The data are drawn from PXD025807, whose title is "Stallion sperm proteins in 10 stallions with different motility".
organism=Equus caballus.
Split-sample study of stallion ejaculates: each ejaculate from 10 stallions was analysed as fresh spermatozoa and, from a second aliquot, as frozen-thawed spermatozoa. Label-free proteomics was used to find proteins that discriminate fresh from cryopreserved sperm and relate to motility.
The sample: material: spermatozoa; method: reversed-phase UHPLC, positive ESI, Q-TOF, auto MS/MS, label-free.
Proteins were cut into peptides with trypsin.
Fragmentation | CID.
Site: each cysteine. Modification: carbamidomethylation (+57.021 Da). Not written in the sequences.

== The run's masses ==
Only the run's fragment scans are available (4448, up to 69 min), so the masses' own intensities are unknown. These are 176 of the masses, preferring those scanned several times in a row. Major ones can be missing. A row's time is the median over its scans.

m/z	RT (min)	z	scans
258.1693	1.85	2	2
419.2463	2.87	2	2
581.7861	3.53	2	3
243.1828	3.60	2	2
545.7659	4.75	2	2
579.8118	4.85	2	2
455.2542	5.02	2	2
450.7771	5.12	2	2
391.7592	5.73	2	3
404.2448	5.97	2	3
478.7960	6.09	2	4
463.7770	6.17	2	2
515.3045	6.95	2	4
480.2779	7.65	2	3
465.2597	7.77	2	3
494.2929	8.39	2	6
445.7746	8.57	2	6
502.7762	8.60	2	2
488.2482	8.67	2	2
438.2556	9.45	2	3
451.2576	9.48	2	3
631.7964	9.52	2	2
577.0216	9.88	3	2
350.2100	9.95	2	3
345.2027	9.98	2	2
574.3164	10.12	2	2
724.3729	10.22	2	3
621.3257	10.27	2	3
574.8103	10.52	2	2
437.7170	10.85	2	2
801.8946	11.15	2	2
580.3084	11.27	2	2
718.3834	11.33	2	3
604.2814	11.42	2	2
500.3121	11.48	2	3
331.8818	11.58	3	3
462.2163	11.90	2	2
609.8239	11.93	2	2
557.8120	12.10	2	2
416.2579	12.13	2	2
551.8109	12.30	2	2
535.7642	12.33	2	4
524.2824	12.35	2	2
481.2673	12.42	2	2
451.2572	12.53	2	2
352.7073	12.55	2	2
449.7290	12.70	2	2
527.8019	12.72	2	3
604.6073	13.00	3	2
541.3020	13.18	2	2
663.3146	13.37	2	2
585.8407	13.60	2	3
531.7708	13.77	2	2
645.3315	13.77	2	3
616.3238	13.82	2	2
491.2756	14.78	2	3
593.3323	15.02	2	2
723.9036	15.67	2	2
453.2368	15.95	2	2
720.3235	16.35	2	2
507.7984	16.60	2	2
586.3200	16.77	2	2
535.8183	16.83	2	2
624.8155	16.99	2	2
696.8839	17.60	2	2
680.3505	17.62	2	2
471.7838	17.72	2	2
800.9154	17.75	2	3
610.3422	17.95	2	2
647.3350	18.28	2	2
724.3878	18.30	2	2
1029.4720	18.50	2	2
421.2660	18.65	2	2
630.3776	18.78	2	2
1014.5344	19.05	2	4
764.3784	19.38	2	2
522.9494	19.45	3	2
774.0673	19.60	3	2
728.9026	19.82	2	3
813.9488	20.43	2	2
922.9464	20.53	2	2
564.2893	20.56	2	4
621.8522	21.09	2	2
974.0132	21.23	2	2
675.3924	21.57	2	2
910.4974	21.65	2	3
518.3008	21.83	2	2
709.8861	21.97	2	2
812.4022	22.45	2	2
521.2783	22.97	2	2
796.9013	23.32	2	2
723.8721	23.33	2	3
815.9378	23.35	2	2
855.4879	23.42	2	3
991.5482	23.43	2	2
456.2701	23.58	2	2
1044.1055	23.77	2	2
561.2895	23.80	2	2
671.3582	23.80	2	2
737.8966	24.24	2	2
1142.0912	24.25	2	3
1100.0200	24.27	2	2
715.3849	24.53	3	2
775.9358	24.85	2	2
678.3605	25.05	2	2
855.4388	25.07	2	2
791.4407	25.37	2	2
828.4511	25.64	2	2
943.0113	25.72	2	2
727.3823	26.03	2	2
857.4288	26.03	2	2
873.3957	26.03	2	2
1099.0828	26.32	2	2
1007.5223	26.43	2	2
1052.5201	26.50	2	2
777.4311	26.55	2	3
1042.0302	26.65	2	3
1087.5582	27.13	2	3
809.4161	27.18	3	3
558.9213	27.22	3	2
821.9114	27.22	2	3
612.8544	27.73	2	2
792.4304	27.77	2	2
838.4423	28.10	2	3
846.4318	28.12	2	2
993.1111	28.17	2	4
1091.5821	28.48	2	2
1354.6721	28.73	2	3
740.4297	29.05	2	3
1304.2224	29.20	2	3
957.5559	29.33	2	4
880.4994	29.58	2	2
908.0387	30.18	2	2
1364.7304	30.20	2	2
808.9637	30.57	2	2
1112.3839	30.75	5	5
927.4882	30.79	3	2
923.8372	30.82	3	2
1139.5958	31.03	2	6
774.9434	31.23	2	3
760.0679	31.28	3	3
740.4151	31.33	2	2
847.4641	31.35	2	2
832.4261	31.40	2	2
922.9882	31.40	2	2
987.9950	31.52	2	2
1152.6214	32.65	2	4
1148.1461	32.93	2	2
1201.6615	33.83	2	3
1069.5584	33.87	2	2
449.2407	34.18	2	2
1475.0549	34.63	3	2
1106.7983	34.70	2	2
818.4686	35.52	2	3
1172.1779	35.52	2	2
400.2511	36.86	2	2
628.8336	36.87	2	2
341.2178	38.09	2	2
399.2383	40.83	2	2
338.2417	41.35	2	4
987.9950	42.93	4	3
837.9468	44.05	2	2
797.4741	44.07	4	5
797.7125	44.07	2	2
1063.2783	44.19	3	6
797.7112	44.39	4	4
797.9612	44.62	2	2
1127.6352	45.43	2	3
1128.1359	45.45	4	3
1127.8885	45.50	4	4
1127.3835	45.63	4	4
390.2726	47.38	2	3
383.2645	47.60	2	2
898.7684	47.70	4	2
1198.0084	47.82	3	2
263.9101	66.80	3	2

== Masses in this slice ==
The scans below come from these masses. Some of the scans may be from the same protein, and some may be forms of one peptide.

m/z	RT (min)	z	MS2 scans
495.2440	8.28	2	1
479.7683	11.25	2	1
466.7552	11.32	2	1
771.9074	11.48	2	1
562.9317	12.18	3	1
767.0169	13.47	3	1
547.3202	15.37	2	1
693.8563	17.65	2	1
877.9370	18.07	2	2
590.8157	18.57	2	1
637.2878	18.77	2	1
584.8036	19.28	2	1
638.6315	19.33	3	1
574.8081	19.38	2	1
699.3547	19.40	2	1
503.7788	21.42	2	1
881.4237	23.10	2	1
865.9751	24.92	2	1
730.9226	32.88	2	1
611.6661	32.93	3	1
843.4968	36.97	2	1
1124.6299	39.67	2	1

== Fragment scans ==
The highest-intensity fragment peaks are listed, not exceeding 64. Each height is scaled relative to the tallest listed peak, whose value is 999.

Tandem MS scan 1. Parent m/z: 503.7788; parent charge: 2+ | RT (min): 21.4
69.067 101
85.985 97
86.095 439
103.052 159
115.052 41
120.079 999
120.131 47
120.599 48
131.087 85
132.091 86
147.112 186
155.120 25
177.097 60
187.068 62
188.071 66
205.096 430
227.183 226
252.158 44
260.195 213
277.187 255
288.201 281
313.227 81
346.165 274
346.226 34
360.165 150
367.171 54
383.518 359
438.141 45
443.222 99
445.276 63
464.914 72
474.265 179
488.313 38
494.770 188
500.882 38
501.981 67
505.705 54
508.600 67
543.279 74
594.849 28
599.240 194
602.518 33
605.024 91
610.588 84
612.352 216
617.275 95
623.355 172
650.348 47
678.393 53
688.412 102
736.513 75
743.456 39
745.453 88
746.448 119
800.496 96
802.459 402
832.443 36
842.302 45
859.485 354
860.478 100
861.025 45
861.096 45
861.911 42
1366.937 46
Explained peaks:
* 147.11 = y1
* 260.20 = y2
* 488.31 = y4
* 688.41 = y6
* 745.45 = y7
* 802.46 = y8
* 859.49 = y9
* 205.10 = b2
* 494.77 = prec-H2O^2
* 86.10 = imm L/I
* 120.08 = imm F
Top candidate: FGGGSLDLLK, 99%
From: Trifunctional enzyme subunit alpha, mitochondrial (HADHA, F6TVY8)

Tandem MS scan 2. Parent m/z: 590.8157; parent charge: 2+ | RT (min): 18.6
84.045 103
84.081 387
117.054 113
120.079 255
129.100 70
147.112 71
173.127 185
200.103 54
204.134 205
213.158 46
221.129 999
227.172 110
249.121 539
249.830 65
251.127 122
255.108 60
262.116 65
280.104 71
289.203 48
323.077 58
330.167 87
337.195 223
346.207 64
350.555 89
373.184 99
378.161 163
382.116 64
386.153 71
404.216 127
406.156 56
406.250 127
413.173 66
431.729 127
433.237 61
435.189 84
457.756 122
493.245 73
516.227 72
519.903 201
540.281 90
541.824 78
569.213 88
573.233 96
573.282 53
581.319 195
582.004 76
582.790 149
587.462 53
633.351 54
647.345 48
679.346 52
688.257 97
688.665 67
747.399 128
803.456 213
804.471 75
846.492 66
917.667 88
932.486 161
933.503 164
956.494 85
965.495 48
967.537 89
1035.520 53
Explained peaks:
* 147.11 = y1
* 346.21 = y3
* 433.24 = y4
* 633.35 = y6
* 803.46 = y8
* 932.49 = y9
* 540.28 = y10^2
* 249.12 = b2
* 378.16 = b3
* 435.19 = b4
* 129.10 = y1-H2O
* 457.76 = y9-H2O^2
* 221.13 = a2
* 84.05 = imm E-H2O
* 84.08 = imm K-NH3
* 120.08 = imm F
Top candidate: TFEGLSLSQAK, 99%
From: Radial spoke head protein 9 homolog (RSPH9, A0A9L0TK33)

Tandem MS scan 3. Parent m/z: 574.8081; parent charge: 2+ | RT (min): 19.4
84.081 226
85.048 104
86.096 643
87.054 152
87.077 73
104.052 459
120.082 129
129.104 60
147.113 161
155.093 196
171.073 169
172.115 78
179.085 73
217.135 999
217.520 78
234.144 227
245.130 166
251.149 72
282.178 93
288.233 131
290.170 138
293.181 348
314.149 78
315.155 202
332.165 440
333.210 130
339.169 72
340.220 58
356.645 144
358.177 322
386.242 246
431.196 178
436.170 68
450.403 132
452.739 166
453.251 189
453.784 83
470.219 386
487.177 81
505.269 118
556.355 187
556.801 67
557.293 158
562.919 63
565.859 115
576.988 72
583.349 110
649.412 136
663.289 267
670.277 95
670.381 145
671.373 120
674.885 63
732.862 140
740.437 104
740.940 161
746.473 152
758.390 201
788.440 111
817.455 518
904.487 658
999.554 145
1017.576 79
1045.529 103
Explained peaks:
* 147.11 = y1
* 234.14 = y2
* 333.21 = y3
* 583.35 = y5
* 670.38 = y6
* 817.46 = y7
* 904.49 = y8
* 1017.58 = y9
* 245.13 = b2
* 332.17 = b3
* 999.55 = y9-H2O
* 314.15 = b3-H2O
* 217.14 = a2
* 251.15 = internal HL
* 84.08 = imm K-NH3
* 86.10 = imm L/I
* 104.05 = imm M
* 120.08 = imm F
Top candidate: MISFSHLVSK, 99%
From: Tetratricopeptide repeat domain 39D (TTC39D, F6WXM7)

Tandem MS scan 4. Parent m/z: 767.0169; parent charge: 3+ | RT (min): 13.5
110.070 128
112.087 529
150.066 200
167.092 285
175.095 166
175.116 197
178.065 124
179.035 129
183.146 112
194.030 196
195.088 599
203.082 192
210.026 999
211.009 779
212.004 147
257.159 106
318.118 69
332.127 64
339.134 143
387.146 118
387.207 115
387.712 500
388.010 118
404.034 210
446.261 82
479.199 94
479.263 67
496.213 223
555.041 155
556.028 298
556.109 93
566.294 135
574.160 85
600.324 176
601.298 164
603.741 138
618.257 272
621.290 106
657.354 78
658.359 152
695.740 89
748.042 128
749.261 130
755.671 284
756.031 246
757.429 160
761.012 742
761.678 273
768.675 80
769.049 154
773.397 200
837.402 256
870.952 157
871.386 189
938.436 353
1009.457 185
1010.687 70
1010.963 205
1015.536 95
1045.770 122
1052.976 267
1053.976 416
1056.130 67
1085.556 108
Explained peaks:
* 175.12 = y1
* 773.40 = y6
* 387.21 = y6^2
* 837.40 = y15^2
* 1009.46 = y19^2
* 1052.98 = y20^2
* 195.09 = b2
* 339.13 = b4
* 871.39 = y7-NH3
* 479.20 = b6-H2O
* 1053.98 = b21-H2O^2
* 167.09 = a2
* 761.01 = prec-H2O^3
* 110.07 = imm H
* 112.09 = imm R-NH3
Top candidate: GHSGSAEGALEVCVGDQAQDRR, 90%
From: Actin related protein T3 (ACTRT3, A0A3Q2HJJ5)

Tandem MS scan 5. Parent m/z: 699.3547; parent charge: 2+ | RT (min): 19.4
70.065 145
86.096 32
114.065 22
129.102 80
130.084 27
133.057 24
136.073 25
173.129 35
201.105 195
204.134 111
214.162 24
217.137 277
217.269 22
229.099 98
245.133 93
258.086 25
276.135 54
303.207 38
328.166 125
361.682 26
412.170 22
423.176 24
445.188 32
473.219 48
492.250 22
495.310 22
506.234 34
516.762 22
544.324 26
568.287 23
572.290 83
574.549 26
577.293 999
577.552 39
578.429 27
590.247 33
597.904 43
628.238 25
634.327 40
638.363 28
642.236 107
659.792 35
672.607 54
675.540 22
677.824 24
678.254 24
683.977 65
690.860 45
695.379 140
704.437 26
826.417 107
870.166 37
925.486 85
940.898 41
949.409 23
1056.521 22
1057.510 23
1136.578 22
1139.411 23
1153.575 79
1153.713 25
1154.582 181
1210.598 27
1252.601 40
Explained peaks:
* 204.13 = y2
* 303.21 = y3
* 638.36 = y6
* 695.38 = y7
* 826.42 = y8
* 925.49 = y9
* 1056.52 = y10
* 1153.58 = y11
* 577.29 = y11^2
* 245.13 = b2
* 473.22 = b4
* 572.29 = b5
* 129.10 = y1-H2O
* 130.08 = y1-NH3
* 1136.58 = y11-NH3
* 568.29 = y11-H2O^2
* 217.14 = a2
* 201.11 = internal PM-CO
* 229.10 = internal PM
* 328.17 = internal PMV
* 423.18 = internal MGPH
* 492.25 = internal PHTVG
* 70.07 = imm P
* 86.10 = imm L/I
Top candidate: MLPMVMGPHTVGK, 99%
From: Ciliary microtubule associated protein 1A (CIMAP1A, F7E390)

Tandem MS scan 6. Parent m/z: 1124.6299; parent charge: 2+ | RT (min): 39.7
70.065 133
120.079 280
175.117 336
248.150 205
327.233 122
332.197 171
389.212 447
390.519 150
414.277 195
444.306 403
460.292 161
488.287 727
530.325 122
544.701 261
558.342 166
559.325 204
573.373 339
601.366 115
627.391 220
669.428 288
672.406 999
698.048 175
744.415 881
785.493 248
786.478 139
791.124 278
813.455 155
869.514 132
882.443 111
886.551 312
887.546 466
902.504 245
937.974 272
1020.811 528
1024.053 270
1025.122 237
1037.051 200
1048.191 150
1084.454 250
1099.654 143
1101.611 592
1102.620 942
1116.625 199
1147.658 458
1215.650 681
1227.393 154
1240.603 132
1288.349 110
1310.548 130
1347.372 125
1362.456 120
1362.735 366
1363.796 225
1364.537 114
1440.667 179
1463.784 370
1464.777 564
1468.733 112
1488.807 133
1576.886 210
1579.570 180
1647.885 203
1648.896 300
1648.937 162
Explained peaks:
* 175.12 = y1
* 558.34 = y5
* 744.42 = y6
* 1101.61 = y9
* 1215.65 = y10
* 1362.74 = y11
* 1463.78 = y12
* 1576.89 = y13
* 1647.89 = y14
* 389.21 = b4
* 488.29 = b5
* 601.37 = b6
* 672.41 = b7
* 785.49 = b8
* 886.55 = b9
* 1147.66 = b11
* 460.29 = a5
* 573.37 = a6
* 70.07 = imm P
* 120.08 = imm F
* 1464.78 = y12+i
* 1648.90 = y14+i
Top candidate: FVAAVLAITFNPLFWNVVAR, 99%
From: Phosphatidylethanolamine N-methyltransferase (PEMT, A0A3Q2LSR9)

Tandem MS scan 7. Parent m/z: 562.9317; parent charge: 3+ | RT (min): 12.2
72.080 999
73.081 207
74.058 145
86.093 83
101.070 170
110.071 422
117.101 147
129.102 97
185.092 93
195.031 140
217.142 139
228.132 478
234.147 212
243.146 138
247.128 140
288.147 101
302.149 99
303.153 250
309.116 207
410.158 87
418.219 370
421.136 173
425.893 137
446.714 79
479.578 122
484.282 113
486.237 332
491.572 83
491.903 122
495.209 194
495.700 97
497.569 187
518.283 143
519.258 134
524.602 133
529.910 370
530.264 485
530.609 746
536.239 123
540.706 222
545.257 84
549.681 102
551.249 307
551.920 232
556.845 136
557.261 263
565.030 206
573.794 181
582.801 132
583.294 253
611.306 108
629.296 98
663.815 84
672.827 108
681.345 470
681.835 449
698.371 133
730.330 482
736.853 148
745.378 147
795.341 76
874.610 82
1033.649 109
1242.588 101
Explained peaks:
* 234.15 = y2
* 484.28 = y4
* 698.37 = y6
* 418.22 = y7^2
* 518.28 = y9^2
* 582.80 = y10^2
* 730.33 = y12^2
* 529.91 = y13^3
* 228.13 = b2
* 495.21 = b8^2
* 129.10 = y1-H2O
* 681.35 = y6-NH3
* 573.79 = y10-H2O^2
* 745.38 = y13-H3PO4^2
* 536.24 = b9-NH3^2
* 530.26 = prec-H3PO4^3
* 557.26 = prec-NH3^3
* 72.08 = imm V
* 86.09 = imm L/I
* 101.07 = imm Q
* 110.07 = imm H
Top candidate: VQS[+79.9663]QETVHVDLHSK, 85%; else VQSQET[+79.9663]VHVDLHSK, 10%
From: Calcium-binding tyrosine phosphorylation-regulated protein (CABYR, A0A3Q2H8I8)

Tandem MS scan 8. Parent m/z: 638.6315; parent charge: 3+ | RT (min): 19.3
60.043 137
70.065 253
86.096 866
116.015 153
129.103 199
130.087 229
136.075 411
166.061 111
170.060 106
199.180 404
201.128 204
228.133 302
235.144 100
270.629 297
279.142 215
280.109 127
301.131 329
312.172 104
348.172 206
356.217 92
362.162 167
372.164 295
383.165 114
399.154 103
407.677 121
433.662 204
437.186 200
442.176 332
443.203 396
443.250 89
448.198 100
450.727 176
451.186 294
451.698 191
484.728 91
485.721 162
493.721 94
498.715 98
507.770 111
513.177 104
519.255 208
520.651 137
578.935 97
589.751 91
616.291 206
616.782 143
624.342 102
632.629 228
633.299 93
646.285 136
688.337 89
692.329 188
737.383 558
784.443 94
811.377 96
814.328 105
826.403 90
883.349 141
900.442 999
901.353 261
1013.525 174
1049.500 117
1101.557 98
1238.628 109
Explained peaks:
* 312.17 = y5^2
* 737.38 = y6
* 900.44 = y7
* 450.73 = y7^2
* 1013.53 = y8
* 301.13 = b2
* 372.16 = b3
* 443.20 = b4
* 270.63 = b5^2
* 814.33 = b7
* 407.68 = b7^2
* 901.35 = b8
* 451.19 = b8^2
* 646.29 = b11^2
* 129.10 = y1-H2O
* 130.09 = y1-NH3
* 399.15 = b7-NH3^2
* 883.35 = b8-H2O
* 442.18 = b8-H2O^2
* 498.72 = b9-H2O^2
* 632.63 = prec-H2O^3
* 228.13 = internal NI
* 70.07 = imm P
* 86.10 = imm L/I
* 136.08 = imm Y
Top candidate: YHAAPCNSIYNISFEK, 99%
From: Zona pellucida binding protein (ZPBP, A0A3Q2GWC0)

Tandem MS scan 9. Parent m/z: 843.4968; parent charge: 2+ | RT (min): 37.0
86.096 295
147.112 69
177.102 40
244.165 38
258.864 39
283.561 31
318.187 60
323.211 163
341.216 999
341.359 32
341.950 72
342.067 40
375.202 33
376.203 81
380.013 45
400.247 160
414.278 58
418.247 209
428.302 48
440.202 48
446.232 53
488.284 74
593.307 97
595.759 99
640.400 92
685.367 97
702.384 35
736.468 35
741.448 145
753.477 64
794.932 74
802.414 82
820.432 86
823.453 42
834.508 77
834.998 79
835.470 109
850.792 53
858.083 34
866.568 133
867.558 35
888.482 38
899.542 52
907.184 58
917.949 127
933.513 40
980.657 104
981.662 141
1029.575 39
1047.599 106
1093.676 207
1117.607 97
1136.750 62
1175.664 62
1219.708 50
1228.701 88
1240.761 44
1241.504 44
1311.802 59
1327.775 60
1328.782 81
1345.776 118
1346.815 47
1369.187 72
Explained peaks:
* 147.11 = y1
* 244.17 = y2
* 341.22 = y3
* 640.40 = y6
* 753.48 = y7
* 866.57 = y8
* 1093.68 = y10
* 1240.76 = y11
* 1311.80 = y12
* 741.45 = y14^2
* 318.19 = b3
* 375.20 = b4
* 446.23 = b5
* 593.31 = b6
* 820.43 = b8
* 933.51 = b9
* 1345.78 = b13
* 736.47 = y7-NH3
* 802.41 = b8-H2O
* 1029.58 = b10-NH3
* 1228.70 = b12-H2O
* 1327.78 = b13-H2O
* 1328.78 = b13-NH3
* 177.10 = a2
* 834.51 = prec-H2O^2
* 835.00 = prec-NH3^2
* 488.28 = internal FNLI
* 86.10 = imm L/I
Top candidate: FGLGAFNLILSLVPPK, 99%
From: Tetratricopeptide repeat domain 39D (TTC39D, F6WXM7)

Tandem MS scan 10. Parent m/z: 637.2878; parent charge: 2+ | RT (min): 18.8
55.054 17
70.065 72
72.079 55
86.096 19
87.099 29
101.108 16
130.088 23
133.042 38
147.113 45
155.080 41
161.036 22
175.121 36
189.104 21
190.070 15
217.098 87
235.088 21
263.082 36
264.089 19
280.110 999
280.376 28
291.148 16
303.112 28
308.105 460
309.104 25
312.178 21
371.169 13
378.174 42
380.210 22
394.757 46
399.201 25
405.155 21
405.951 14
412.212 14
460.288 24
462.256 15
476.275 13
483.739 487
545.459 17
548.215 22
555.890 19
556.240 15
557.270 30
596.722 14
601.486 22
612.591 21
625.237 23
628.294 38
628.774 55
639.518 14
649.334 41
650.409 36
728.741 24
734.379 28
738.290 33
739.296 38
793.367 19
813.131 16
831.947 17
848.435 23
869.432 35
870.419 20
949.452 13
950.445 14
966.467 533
Explained peaks:
* 147.11 = y1
* 649.33 = y6
* 869.43 = y8
* 966.47 = y9
* 483.74 = y9^2
* 557.27 = y10^2
* 308.11 = b2
* 405.16 = b3
* 625.24 = b5
* 130.09 = y1-NH3
* 949.45 = y9-NH3
* 133.04 = a1
* 280.11 = a2
* 628.29 = prec-H2O^2
* 628.77 = prec-NH3^2
* 155.08 = internal PG
* 303.11 = internal GMN
* 70.07 = imm P
* 86.10 = imm L/I
* 101.11 = imm K
Top candidate: CFPGYGMNSLK, 95%
From: Zona pellucida binding protein (ZPBP, A0A3Q2GWC0)

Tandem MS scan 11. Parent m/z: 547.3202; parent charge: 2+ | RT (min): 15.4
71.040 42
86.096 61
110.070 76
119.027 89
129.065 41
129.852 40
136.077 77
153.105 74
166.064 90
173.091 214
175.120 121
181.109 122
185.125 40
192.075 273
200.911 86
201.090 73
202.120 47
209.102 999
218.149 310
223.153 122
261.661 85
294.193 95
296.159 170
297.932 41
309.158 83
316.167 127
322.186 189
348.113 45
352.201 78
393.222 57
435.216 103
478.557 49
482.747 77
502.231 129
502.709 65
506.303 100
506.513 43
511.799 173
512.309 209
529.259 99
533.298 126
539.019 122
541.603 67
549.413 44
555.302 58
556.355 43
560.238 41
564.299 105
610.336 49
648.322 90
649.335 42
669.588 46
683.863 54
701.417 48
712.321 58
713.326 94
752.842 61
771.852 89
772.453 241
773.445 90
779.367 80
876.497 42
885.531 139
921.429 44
Explained peaks:
* 218.15 = y2
* 701.42 = y6
* 772.45 = y7
* 885.53 = y8
* 511.80 = y9^2
* 209.10 = b2
* 322.19 = b3
* 393.22 = b4
* 506.30 = b5
* 876.50 = b8
* 181.11 = a2
* 294.19 = a3
* 86.10 = imm L/I
* 110.07 = imm H
Top candidate: AHIALEQIAK, 99%
From: Tetratricopeptide repeat domain 39D (TTC39D, F6WXM7)

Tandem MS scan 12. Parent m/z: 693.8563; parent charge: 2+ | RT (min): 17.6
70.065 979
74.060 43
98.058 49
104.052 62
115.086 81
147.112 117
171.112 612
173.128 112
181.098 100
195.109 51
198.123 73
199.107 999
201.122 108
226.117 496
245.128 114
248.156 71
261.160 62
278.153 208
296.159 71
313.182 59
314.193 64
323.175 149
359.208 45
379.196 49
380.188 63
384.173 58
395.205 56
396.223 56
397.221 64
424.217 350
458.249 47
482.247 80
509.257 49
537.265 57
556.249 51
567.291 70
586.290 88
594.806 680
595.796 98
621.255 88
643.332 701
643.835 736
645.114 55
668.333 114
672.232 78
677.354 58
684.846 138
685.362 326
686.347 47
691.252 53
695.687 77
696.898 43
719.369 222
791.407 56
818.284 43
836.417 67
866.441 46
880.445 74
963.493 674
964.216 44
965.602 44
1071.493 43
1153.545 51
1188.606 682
Explained peaks:
* 147.11 = y1
* 248.16 = y2
* 379.20 = y3
* 719.37 = y7
* 866.44 = y8
* 963.49 = y9
* 482.25 = y9^2
* 1188.61 = y11
* 594.81 = y11^2
* 643.33 = y12^2
* 199.11 = b2
* 296.16 = b3
* 424.22 = b4
* 668.33 = b6
* 836.42 = b8
* 537.27 = y10-H2O^2
* 586.29 = y11-NH3^2
* 181.10 = b2-H2O
* 278.15 = b3-H2O
* 74.06 = a1
* 171.11 = a2
* 396.22 = a4
* 684.85 = prec-H2O^2
* 198.12 = internal PQ-CO
* 226.12 = internal PQ
* 245.13 = internal PF
* 567.29 = internal PPQPF
* 70.07 = imm P
* 104.05 = imm M
* 643.84 = y12^2+i
Top candidate: TPPQPFPAATMTK, 99%
From: IQ domain-containing protein N (A0A9L0S995)

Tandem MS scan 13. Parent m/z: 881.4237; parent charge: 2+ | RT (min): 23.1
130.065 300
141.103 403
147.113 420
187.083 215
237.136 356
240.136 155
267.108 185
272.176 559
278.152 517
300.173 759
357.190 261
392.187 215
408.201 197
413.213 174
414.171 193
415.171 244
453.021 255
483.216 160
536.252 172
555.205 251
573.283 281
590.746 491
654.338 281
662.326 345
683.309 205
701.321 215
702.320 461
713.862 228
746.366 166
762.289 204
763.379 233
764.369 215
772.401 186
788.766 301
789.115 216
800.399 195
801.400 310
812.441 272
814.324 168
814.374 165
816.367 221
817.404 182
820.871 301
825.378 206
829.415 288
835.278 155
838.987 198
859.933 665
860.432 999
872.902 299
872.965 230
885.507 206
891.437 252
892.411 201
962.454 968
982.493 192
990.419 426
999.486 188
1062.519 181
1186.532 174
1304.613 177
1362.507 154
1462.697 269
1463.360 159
Explained peaks:
* 147.11 = y1
* 278.15 = y2
* 763.38 = y6
* 891.44 = y7
* 962.45 = y8
* 1304.61 = y11
* 1462.70 = y13
* 300.17 = b2
* 357.19 = b3
* 701.32 = b6
* 800.40 = b7
* 999.49 = b9
* 816.37 = y14-NH3^2
* 683.31 = b6-H2O
* 272.18 = a2
* 772.40 = a7
* 872.90 = prec-NH3^2
Top candidate: LWGTQDVAQDIQEMK, 99%
From: Solute carrier family 2, facilitated glucose transporter member 3 (SLC2A3, A0A9L0RYT5)

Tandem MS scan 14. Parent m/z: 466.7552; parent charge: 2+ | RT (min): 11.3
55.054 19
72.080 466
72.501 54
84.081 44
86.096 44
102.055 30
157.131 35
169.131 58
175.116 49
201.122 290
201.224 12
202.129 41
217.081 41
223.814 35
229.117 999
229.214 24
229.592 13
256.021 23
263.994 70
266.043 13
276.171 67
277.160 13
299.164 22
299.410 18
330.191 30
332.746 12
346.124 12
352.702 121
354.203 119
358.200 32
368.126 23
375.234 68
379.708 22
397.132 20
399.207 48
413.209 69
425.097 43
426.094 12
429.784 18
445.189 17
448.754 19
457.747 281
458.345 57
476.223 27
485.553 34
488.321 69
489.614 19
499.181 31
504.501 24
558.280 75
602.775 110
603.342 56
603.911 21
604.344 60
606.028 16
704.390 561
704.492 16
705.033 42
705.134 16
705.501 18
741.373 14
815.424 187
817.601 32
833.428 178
Explained peaks:
* 175.12 = y1
* 375.23 = y3
* 488.32 = y4
* 704.39 = y6
* 352.70 = y6^2
* 833.43 = y7
* 229.12 = b2
* 445.19 = b4
* 558.28 = b5
* 358.20 = y3-NH3
* 815.42 = y7-H2O
* 201.12 = a2
* 457.75 = prec-H2O^2
* 217.08 = internal ES
* 346.12 = internal EES
* 72.08 = imm V
* 86.10 = imm L/I
* 102.06 = imm E
Top candidate: VEESILSR, 45%; else VEESLLSR, 45%
From: Coiled-coil domain containing 69 (CCDC69, A0A3Q2LD53)

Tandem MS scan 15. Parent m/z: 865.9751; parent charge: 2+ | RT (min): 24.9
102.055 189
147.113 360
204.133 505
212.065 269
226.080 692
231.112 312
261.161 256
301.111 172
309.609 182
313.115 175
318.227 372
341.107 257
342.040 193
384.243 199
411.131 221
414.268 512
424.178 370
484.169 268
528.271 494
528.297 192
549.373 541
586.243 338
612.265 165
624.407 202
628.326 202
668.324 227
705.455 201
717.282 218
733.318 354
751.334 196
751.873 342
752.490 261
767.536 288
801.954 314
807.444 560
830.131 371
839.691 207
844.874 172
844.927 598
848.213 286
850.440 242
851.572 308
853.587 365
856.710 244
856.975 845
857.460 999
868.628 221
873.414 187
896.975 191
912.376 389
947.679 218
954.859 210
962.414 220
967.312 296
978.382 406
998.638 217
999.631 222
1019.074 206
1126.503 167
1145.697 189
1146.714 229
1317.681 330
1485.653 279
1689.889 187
Explained peaks:
* 147.11 = y1
* 204.13 = y2
* 414.27 = y4
* 624.41 = y6
* 752.49 = y7
* 851.57 = y8
* 998.64 = y9
* 1145.70 = y10
* 586.24 = b5
* 733.32 = b6
* 1317.68 = b11
* 226.08 = b2-H2O
* 341.11 = b3-H2O
* 962.41 = b8-NH3
* 102.06 = a1
* 856.98 = prec-H2O^2
* 857.46 = prec-NH3^2
Top candidate: ENDNLFFVKPIPLGK, 99%
From: DnaJ homolog subfamily B member 13 (DNAJB13, F7ADS6)

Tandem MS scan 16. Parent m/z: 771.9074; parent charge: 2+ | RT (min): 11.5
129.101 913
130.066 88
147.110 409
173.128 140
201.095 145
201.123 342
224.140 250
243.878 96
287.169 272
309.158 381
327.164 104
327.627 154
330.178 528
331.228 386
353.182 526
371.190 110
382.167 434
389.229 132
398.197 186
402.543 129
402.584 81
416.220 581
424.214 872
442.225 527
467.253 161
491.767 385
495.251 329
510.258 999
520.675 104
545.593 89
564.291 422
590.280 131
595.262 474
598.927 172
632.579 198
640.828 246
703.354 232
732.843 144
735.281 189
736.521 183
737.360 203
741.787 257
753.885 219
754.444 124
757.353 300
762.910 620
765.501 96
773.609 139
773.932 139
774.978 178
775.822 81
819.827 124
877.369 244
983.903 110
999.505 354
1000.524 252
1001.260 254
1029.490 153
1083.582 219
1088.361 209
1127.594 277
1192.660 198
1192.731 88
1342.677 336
Explained peaks:
* 147.11 = y1
* 590.28 = y5
* 703.35 = y6
* 999.51 = y9
* 1127.59 = y10
* 1342.68 = y13
* 201.12 = b2
* 416.22 = b5
* 129.10 = y1-H2O
* 327.16 = b4-H2O
* 398.20 = b5-H2O
* 173.13 = a2
* 762.91 = prec-H2O^2
* 287.17 = internal SAK
* 353.18 = internal QLE-H2O
* 371.19 = internal QLE
* 442.23 = internal AQLE
Top candidate: SLGSAKPAQLEENAK, 90%
From: Calcium-binding tyrosine phosphorylation-regulated protein (CABYR, A0A3Q2H8I8)

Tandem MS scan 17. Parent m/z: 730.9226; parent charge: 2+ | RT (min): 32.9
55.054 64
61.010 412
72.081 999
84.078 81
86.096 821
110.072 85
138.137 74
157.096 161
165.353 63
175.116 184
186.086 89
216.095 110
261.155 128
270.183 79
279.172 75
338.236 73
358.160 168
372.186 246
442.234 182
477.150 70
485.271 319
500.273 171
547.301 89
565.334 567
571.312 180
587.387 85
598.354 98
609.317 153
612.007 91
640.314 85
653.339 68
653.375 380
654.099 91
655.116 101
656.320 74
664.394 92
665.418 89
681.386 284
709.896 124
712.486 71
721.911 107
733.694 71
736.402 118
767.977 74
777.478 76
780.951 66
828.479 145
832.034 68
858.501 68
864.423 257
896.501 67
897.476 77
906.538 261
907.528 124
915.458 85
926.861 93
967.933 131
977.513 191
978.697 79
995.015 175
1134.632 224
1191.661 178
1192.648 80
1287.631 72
Explained peaks:
* 565.33 = y5
* 664.39 = y6
* 777.48 = y7
* 906.54 = y8
* 1134.63 = y10
* 1191.66 = y11
* 681.39 = y13^2
* 157.10 = b2
* 270.18 = b3
* 442.23 = b5
* 896.50 = b9
* 721.91 = prec-H2O^2
* 358.16 = internal DLE
* 72.08 = imm V
* 86.10 = imm L/I
Top candidate: VGIGDLELVASFLK, 99%
From: IZUMO family member 2 (IZUMO2, A0A3Q2LLT5)

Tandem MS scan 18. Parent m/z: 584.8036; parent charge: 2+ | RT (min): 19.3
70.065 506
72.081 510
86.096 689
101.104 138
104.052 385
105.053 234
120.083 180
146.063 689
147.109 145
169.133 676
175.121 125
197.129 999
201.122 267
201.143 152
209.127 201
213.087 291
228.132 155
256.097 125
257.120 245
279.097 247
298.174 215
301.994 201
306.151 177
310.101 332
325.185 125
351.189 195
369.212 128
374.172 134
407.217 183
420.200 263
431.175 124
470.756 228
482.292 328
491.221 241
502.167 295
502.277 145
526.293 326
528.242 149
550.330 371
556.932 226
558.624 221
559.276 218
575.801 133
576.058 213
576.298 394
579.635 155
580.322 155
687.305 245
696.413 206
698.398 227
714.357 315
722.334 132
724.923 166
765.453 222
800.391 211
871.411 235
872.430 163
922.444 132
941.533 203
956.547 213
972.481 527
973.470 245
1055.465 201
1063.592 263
Explained peaks:
* 175.12 = y1
* 687.31 = y5
* 800.39 = y6
* 972.48 = y8
* 197.13 = b2
* 298.17 = b3
* 369.21 = b4
* 482.29 = b5
* 169.13 = a2
* 575.80 = prec-H2O^2
* 576.30 = prec-NH3^2
* 70.07 = imm P
* 72.08 = imm V
* 86.10 = imm L/I
* 120.08 = imm F
Top candidate: PVTALDYSFR, 95%
From: Sodium/potassium-transporting ATPase subunit beta (A0A9R1SC67)

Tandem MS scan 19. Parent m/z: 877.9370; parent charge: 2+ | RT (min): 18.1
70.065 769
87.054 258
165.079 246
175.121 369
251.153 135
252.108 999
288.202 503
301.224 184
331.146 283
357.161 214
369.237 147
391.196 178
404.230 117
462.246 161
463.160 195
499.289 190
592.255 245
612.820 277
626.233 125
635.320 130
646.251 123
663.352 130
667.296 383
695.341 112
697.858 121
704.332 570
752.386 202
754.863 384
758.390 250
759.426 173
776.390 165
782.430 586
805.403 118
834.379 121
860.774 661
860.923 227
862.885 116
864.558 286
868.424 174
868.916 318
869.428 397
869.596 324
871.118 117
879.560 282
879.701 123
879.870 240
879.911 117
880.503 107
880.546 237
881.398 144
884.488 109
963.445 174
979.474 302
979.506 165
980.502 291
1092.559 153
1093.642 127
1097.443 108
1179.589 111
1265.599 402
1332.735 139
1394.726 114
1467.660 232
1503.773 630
Explained peaks:
* 175.12 = y1
* 979.47 = y9
* 1092.56 = y10
* 1179.59 = y11
* 1503.77 = y14
* 752.39 = y14^2
* 252.11 = b2
* 462.25 = b4
* 776.39 = b7
* 695.34 = y13-NH3^2
* 331.15 = b3-H2O
* 758.39 = b7-H2O
* 87.05 = a1
* 868.92 = prec-H2O^2
* 869.43 = prec-NH3^2
* 70.07 = imm P
Top candidate: NHPLNSIGPSSVETFR, 90%
From: DnaJ homolog subfamily B member 13 (DNAJB13, F7ADS6)
Likely also present: VFDKDGNGYISAAELR/2 at m/z 877.94, with y2 288.20, y7 759.43, y9 979.51, y12 1265.60, b14 1467.66

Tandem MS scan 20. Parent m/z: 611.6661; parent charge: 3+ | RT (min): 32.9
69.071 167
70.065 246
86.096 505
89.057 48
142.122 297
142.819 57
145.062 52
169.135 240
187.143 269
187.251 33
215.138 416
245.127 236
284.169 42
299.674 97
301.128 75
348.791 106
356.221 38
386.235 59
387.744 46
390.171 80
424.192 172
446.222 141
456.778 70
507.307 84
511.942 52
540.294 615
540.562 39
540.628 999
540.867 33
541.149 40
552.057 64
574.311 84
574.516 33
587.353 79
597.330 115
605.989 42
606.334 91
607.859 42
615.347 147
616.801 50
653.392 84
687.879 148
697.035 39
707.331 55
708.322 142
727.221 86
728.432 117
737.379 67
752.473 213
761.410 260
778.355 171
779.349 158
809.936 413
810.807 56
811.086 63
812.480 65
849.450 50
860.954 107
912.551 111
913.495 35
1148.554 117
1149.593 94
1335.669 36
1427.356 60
Explained peaks:
* 284.17 = y2
* 707.33 = y5
* 778.36 = y6
* 446.22 = y7^2
* 1148.55 = y10
* 687.88 = y12^2
* 761.41 = y13^2
* 809.94 = y14^2
* 540.29 = y14^3
* 215.14 = b2
* 187.14 = a2
* 605.99 = prec-NH3^3
* 615.35 = internal PFILGS
* 70.07 = imm P
* 86.10 = imm L/I
* 540.63 = y14^3+i
Top candidate: LTPFILGSLIAMYEHK, 99%
From: Glucose-6-phosphate isomerase (GPI, A0A9L0SXU9)

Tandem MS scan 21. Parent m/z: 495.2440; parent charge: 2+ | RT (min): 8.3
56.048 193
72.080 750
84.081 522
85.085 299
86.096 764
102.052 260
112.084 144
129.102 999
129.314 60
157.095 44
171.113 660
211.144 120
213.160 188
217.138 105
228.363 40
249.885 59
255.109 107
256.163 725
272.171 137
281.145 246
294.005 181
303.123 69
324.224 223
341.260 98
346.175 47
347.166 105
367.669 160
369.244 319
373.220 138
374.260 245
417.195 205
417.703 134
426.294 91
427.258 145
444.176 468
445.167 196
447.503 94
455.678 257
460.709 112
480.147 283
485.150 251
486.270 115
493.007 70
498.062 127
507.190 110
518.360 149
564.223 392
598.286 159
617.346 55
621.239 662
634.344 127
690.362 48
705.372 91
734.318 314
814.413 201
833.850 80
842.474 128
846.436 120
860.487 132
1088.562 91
Explained peaks:
* 347.17 = y3
* 507.19 = y4
* 564.22 = y5
* 621.24 = y6
* 734.32 = y7
* 367.67 = y7^2
* 417.20 = y8^2
* 157.10 = b2
* 256.16 = b3
* 369.24 = b4
* 129.10 = a2
* 171.11 = internal LG
* 72.08 = imm V
* 86.10 = imm L/I
* 112.08 = imm R-NH3
Top candidate: GVVLGGCGDR, 99%
From: 4-aminobutyrate aminotransferase, mitochondrial (ABAT, A0A5F5PIM6)

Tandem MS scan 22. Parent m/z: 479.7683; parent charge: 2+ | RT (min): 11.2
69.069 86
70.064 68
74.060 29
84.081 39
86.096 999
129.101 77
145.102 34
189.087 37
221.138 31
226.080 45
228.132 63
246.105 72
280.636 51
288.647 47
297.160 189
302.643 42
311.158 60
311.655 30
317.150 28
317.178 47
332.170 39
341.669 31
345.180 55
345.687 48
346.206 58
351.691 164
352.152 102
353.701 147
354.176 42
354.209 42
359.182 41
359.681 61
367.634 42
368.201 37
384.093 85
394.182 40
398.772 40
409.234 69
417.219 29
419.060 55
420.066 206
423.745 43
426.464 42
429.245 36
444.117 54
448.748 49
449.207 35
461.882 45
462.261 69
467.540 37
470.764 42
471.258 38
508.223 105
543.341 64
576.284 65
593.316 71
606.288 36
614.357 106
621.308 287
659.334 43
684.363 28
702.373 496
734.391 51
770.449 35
Explained peaks:
* 614.36 = y6
* 770.45 = y8
* 429.25 = y9^2
* 189.09 = b2
* 246.11 = b3
* 345.18 = b4
* 74.06 = a1
* 470.76 = prec-H2O^2
* 471.26 = prec-NH3^2
* 228.13 = internal GVA
* 70.06 = imm P
* 86.10 = imm L/I
Top candidate: TSGVAPTLGR, 80%; else something else, 20%
From: IQ domain-containing protein N (A0A9L0S995), if the peptide is right
Likely also present: GAHQNIIPASTGAAK/3 at m/z 479.26, with y4 346.21, b4 394.18, b5 508.22, b6 621.31, y8 702.37, b7 734.39

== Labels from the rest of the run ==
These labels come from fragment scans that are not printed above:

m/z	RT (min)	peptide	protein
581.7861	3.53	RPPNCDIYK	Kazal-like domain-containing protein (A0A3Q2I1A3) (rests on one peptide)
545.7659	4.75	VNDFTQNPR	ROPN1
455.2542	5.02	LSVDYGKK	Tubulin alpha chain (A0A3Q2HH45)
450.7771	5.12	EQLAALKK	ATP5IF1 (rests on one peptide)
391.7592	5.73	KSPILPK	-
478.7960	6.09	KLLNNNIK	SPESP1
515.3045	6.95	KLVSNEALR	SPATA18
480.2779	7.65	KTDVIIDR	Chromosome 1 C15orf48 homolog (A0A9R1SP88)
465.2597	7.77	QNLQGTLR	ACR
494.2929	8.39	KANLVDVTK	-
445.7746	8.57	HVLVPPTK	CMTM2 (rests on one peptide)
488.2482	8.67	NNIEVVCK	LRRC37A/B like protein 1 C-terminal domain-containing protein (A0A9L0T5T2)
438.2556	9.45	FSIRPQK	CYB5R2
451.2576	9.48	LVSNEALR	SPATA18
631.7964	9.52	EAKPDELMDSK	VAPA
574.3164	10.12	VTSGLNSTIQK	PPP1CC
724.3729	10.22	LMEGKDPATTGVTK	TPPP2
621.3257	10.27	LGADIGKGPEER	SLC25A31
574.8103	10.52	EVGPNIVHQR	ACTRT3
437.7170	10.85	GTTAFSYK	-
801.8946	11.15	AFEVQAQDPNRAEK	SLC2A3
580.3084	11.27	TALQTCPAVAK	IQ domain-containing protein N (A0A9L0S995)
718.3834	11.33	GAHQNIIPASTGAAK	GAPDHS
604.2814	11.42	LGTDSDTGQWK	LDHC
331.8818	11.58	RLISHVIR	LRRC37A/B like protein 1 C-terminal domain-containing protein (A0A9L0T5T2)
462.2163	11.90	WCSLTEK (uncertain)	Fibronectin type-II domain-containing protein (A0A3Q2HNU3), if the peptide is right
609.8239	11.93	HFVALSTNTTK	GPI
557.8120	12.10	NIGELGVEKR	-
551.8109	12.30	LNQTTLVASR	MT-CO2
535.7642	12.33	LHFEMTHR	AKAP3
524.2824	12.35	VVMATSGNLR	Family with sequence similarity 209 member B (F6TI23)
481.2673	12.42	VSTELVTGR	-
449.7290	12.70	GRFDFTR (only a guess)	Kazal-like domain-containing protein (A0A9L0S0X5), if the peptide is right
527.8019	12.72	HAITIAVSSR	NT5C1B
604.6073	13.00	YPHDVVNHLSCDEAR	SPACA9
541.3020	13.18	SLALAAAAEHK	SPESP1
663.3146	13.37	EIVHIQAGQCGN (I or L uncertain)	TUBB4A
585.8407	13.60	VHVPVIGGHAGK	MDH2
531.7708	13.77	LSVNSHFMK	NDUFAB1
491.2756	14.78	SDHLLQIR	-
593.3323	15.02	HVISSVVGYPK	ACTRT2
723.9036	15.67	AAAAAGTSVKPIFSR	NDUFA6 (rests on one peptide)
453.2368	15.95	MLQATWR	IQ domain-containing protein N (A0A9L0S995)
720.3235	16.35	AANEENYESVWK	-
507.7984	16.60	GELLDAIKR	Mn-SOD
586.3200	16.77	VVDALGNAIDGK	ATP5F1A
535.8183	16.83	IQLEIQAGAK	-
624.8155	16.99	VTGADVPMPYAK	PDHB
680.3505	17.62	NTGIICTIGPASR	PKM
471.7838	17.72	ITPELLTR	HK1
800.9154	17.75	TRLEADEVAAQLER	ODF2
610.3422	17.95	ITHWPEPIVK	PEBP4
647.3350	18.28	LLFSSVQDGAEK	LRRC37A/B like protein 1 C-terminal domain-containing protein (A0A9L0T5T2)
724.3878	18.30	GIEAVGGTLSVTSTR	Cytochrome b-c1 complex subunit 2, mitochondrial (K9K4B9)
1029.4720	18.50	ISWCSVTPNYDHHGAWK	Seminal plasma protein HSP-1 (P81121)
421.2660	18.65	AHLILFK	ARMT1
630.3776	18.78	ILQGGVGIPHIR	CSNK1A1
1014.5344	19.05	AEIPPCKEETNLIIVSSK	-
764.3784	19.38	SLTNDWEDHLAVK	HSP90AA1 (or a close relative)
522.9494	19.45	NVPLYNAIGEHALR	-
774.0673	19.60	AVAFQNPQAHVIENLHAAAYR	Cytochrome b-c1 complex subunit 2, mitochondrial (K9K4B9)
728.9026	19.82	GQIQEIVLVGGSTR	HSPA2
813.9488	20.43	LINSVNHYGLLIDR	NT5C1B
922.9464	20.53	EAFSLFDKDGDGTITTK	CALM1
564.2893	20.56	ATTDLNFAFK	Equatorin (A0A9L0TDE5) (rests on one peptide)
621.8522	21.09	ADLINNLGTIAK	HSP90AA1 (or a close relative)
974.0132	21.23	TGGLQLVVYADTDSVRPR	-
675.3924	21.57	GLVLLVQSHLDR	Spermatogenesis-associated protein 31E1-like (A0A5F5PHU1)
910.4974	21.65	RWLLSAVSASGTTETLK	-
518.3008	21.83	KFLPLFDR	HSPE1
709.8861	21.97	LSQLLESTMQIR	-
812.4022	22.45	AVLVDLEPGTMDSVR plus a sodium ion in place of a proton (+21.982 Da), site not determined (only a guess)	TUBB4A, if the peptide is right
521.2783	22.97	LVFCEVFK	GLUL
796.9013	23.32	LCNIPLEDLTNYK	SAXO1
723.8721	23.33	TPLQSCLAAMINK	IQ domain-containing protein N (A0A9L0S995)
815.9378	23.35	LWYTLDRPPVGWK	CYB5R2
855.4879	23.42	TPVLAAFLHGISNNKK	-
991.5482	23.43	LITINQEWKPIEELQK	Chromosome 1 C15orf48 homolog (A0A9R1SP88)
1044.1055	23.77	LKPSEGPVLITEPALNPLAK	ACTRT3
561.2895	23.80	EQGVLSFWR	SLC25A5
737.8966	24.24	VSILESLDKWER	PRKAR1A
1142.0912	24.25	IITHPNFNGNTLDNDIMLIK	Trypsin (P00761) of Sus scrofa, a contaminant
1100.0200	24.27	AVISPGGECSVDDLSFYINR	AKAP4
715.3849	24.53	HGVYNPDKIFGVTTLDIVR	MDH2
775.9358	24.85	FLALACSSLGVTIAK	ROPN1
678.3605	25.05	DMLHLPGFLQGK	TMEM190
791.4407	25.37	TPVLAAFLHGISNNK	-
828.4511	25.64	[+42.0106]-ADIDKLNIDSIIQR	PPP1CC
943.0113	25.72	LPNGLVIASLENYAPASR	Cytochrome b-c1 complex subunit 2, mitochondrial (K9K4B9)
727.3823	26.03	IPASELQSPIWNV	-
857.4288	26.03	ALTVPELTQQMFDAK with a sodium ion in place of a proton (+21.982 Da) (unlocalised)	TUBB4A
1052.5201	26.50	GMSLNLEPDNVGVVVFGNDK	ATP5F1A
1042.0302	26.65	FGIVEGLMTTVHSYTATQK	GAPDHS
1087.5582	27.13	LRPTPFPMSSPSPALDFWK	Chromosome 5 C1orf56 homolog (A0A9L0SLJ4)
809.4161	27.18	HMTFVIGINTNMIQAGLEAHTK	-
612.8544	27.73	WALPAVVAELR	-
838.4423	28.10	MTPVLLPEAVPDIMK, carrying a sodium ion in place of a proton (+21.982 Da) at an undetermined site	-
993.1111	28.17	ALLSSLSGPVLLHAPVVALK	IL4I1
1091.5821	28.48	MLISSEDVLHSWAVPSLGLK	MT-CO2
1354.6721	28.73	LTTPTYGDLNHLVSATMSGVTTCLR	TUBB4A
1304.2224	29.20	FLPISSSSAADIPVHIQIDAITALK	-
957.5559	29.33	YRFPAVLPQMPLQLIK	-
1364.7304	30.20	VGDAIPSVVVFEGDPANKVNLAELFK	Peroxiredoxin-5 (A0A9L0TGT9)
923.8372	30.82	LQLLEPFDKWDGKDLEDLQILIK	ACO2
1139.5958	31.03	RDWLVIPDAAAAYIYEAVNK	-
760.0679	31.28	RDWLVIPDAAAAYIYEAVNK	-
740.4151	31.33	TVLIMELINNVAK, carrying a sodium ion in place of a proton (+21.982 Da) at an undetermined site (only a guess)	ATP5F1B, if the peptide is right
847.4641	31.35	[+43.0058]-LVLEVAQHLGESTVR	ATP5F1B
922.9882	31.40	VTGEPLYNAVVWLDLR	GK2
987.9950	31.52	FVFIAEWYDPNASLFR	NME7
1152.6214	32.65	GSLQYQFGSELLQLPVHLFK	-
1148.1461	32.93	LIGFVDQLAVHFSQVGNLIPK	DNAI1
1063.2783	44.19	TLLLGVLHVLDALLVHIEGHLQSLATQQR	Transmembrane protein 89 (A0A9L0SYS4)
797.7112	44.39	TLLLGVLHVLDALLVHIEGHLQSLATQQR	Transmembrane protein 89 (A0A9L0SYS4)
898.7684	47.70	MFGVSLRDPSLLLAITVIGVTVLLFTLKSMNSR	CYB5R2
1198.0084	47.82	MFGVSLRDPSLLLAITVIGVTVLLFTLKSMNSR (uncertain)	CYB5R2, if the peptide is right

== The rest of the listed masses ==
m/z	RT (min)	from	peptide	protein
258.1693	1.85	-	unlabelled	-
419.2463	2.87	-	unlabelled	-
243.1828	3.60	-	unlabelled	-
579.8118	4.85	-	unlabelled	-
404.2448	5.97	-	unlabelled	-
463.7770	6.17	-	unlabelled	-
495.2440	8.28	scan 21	GVVLGGCGDR	ABAT
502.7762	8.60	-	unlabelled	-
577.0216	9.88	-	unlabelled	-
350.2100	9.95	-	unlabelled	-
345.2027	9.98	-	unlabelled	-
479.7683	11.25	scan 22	TSGVAPTLGR (uncertain)	IQ domain-containing protein N (A0A9L0S995), if the peptide is right
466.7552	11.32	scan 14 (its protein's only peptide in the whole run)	VEESILSR (I or L uncertain)	CCDC69 (rests on one peptide)
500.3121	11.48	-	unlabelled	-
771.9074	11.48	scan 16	SLGSAKPAQLEENAK	CABYR
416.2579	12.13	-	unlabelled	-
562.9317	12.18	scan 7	VQS[+79.9663]QETVHVDLHSK (site uncertain)	CABYR
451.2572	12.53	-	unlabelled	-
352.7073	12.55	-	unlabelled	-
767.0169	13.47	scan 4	GHSGSAEGALEVCVGDQAQDRR	ACTRT3
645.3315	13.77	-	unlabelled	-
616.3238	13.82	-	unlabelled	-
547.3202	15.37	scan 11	AHIALEQIAK	TTC39D
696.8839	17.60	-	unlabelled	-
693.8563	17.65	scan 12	TPPQPFPAATMTK	IQ domain-containing protein N (A0A9L0S995)
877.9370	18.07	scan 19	NHPLNSIGPSSVETFR	DNAJB13
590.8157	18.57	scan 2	TFEGLSLSQAK	RSPH9
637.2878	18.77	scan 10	CFPGYGMNSLK	ZPBP
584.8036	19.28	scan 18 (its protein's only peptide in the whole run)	PVTALDYSFR	Sodium/potassium-transporting ATPase subunit beta (A0A9R1SC67) (rests on one peptide)
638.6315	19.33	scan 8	YHAAPCNSIYNISFEK	ZPBP
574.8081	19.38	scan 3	MISFSHLVSK	TTC39D
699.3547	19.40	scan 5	MLPMVMGPHTVGK	CIMAP1A
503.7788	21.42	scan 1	FGGGSLDLLK	HADHA
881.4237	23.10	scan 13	LWGTQDVAQDIQEMK	SLC2A3
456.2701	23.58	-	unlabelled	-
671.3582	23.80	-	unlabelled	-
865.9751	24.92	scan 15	ENDNLFFVKPIPLGK	DNAJB13
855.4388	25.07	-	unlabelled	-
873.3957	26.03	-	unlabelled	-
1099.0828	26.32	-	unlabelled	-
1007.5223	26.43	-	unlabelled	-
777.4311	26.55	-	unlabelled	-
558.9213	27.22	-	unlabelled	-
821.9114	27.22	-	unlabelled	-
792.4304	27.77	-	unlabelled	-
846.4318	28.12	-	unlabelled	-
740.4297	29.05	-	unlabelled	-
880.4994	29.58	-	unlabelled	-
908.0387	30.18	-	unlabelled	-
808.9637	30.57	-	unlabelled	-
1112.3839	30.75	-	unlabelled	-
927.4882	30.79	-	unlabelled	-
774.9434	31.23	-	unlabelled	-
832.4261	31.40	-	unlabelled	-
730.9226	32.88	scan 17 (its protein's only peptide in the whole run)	VGIGDLELVASFLK	IZUMO2 (rests on one peptide)
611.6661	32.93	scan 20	LTPFILGSLIAMYEHK	GPI
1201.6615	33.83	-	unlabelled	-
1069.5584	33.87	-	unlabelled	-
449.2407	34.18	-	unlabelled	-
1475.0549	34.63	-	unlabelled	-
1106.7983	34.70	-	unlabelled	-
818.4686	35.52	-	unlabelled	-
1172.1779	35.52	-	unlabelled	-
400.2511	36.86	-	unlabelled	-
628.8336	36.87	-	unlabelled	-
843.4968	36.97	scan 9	FGLGAFNLILSLVPPK	TTC39D
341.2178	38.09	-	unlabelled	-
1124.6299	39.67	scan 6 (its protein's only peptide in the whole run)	FVAAVLAITFNPLFWNVVAR	PEMT (rests on one peptide)
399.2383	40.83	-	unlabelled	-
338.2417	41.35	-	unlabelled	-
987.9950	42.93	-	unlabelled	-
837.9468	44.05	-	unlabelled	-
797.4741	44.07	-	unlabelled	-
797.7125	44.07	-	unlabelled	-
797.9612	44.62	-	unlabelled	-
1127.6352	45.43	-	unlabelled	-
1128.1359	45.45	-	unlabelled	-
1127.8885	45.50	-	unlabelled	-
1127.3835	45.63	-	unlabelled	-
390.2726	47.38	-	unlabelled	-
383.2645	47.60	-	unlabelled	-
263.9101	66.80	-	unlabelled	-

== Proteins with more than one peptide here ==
- Scans 3, 9 and 11: 3 peptides of Tetratricopeptide repeat domain 39D (TTC39D, F6WXM7). These scans cover residues 127-136, 215-230 and 578-587 of its 589 residues.
- Scans 7 and 16: 2 peptides of Calcium-binding tyrosine phosphorylation-regulated protein (CABYR, A0A3Q2H8I8). These scans cover residues 238-251 and 353-367 of its 482 residues.
- Scans 8 and 10: 2 peptides of Zona pellucida binding protein (ZPBP, A0A3Q2GWC0). These scans cover residues 309-324 and 434-444 of its 497 residues.
- Scans 15 and 19: 2 peptides of DnaJ homolog subfamily B member 13 (DNAJB13, F7ADS6). These scans cover residues 31-46 and 226-240 of its 316 residues.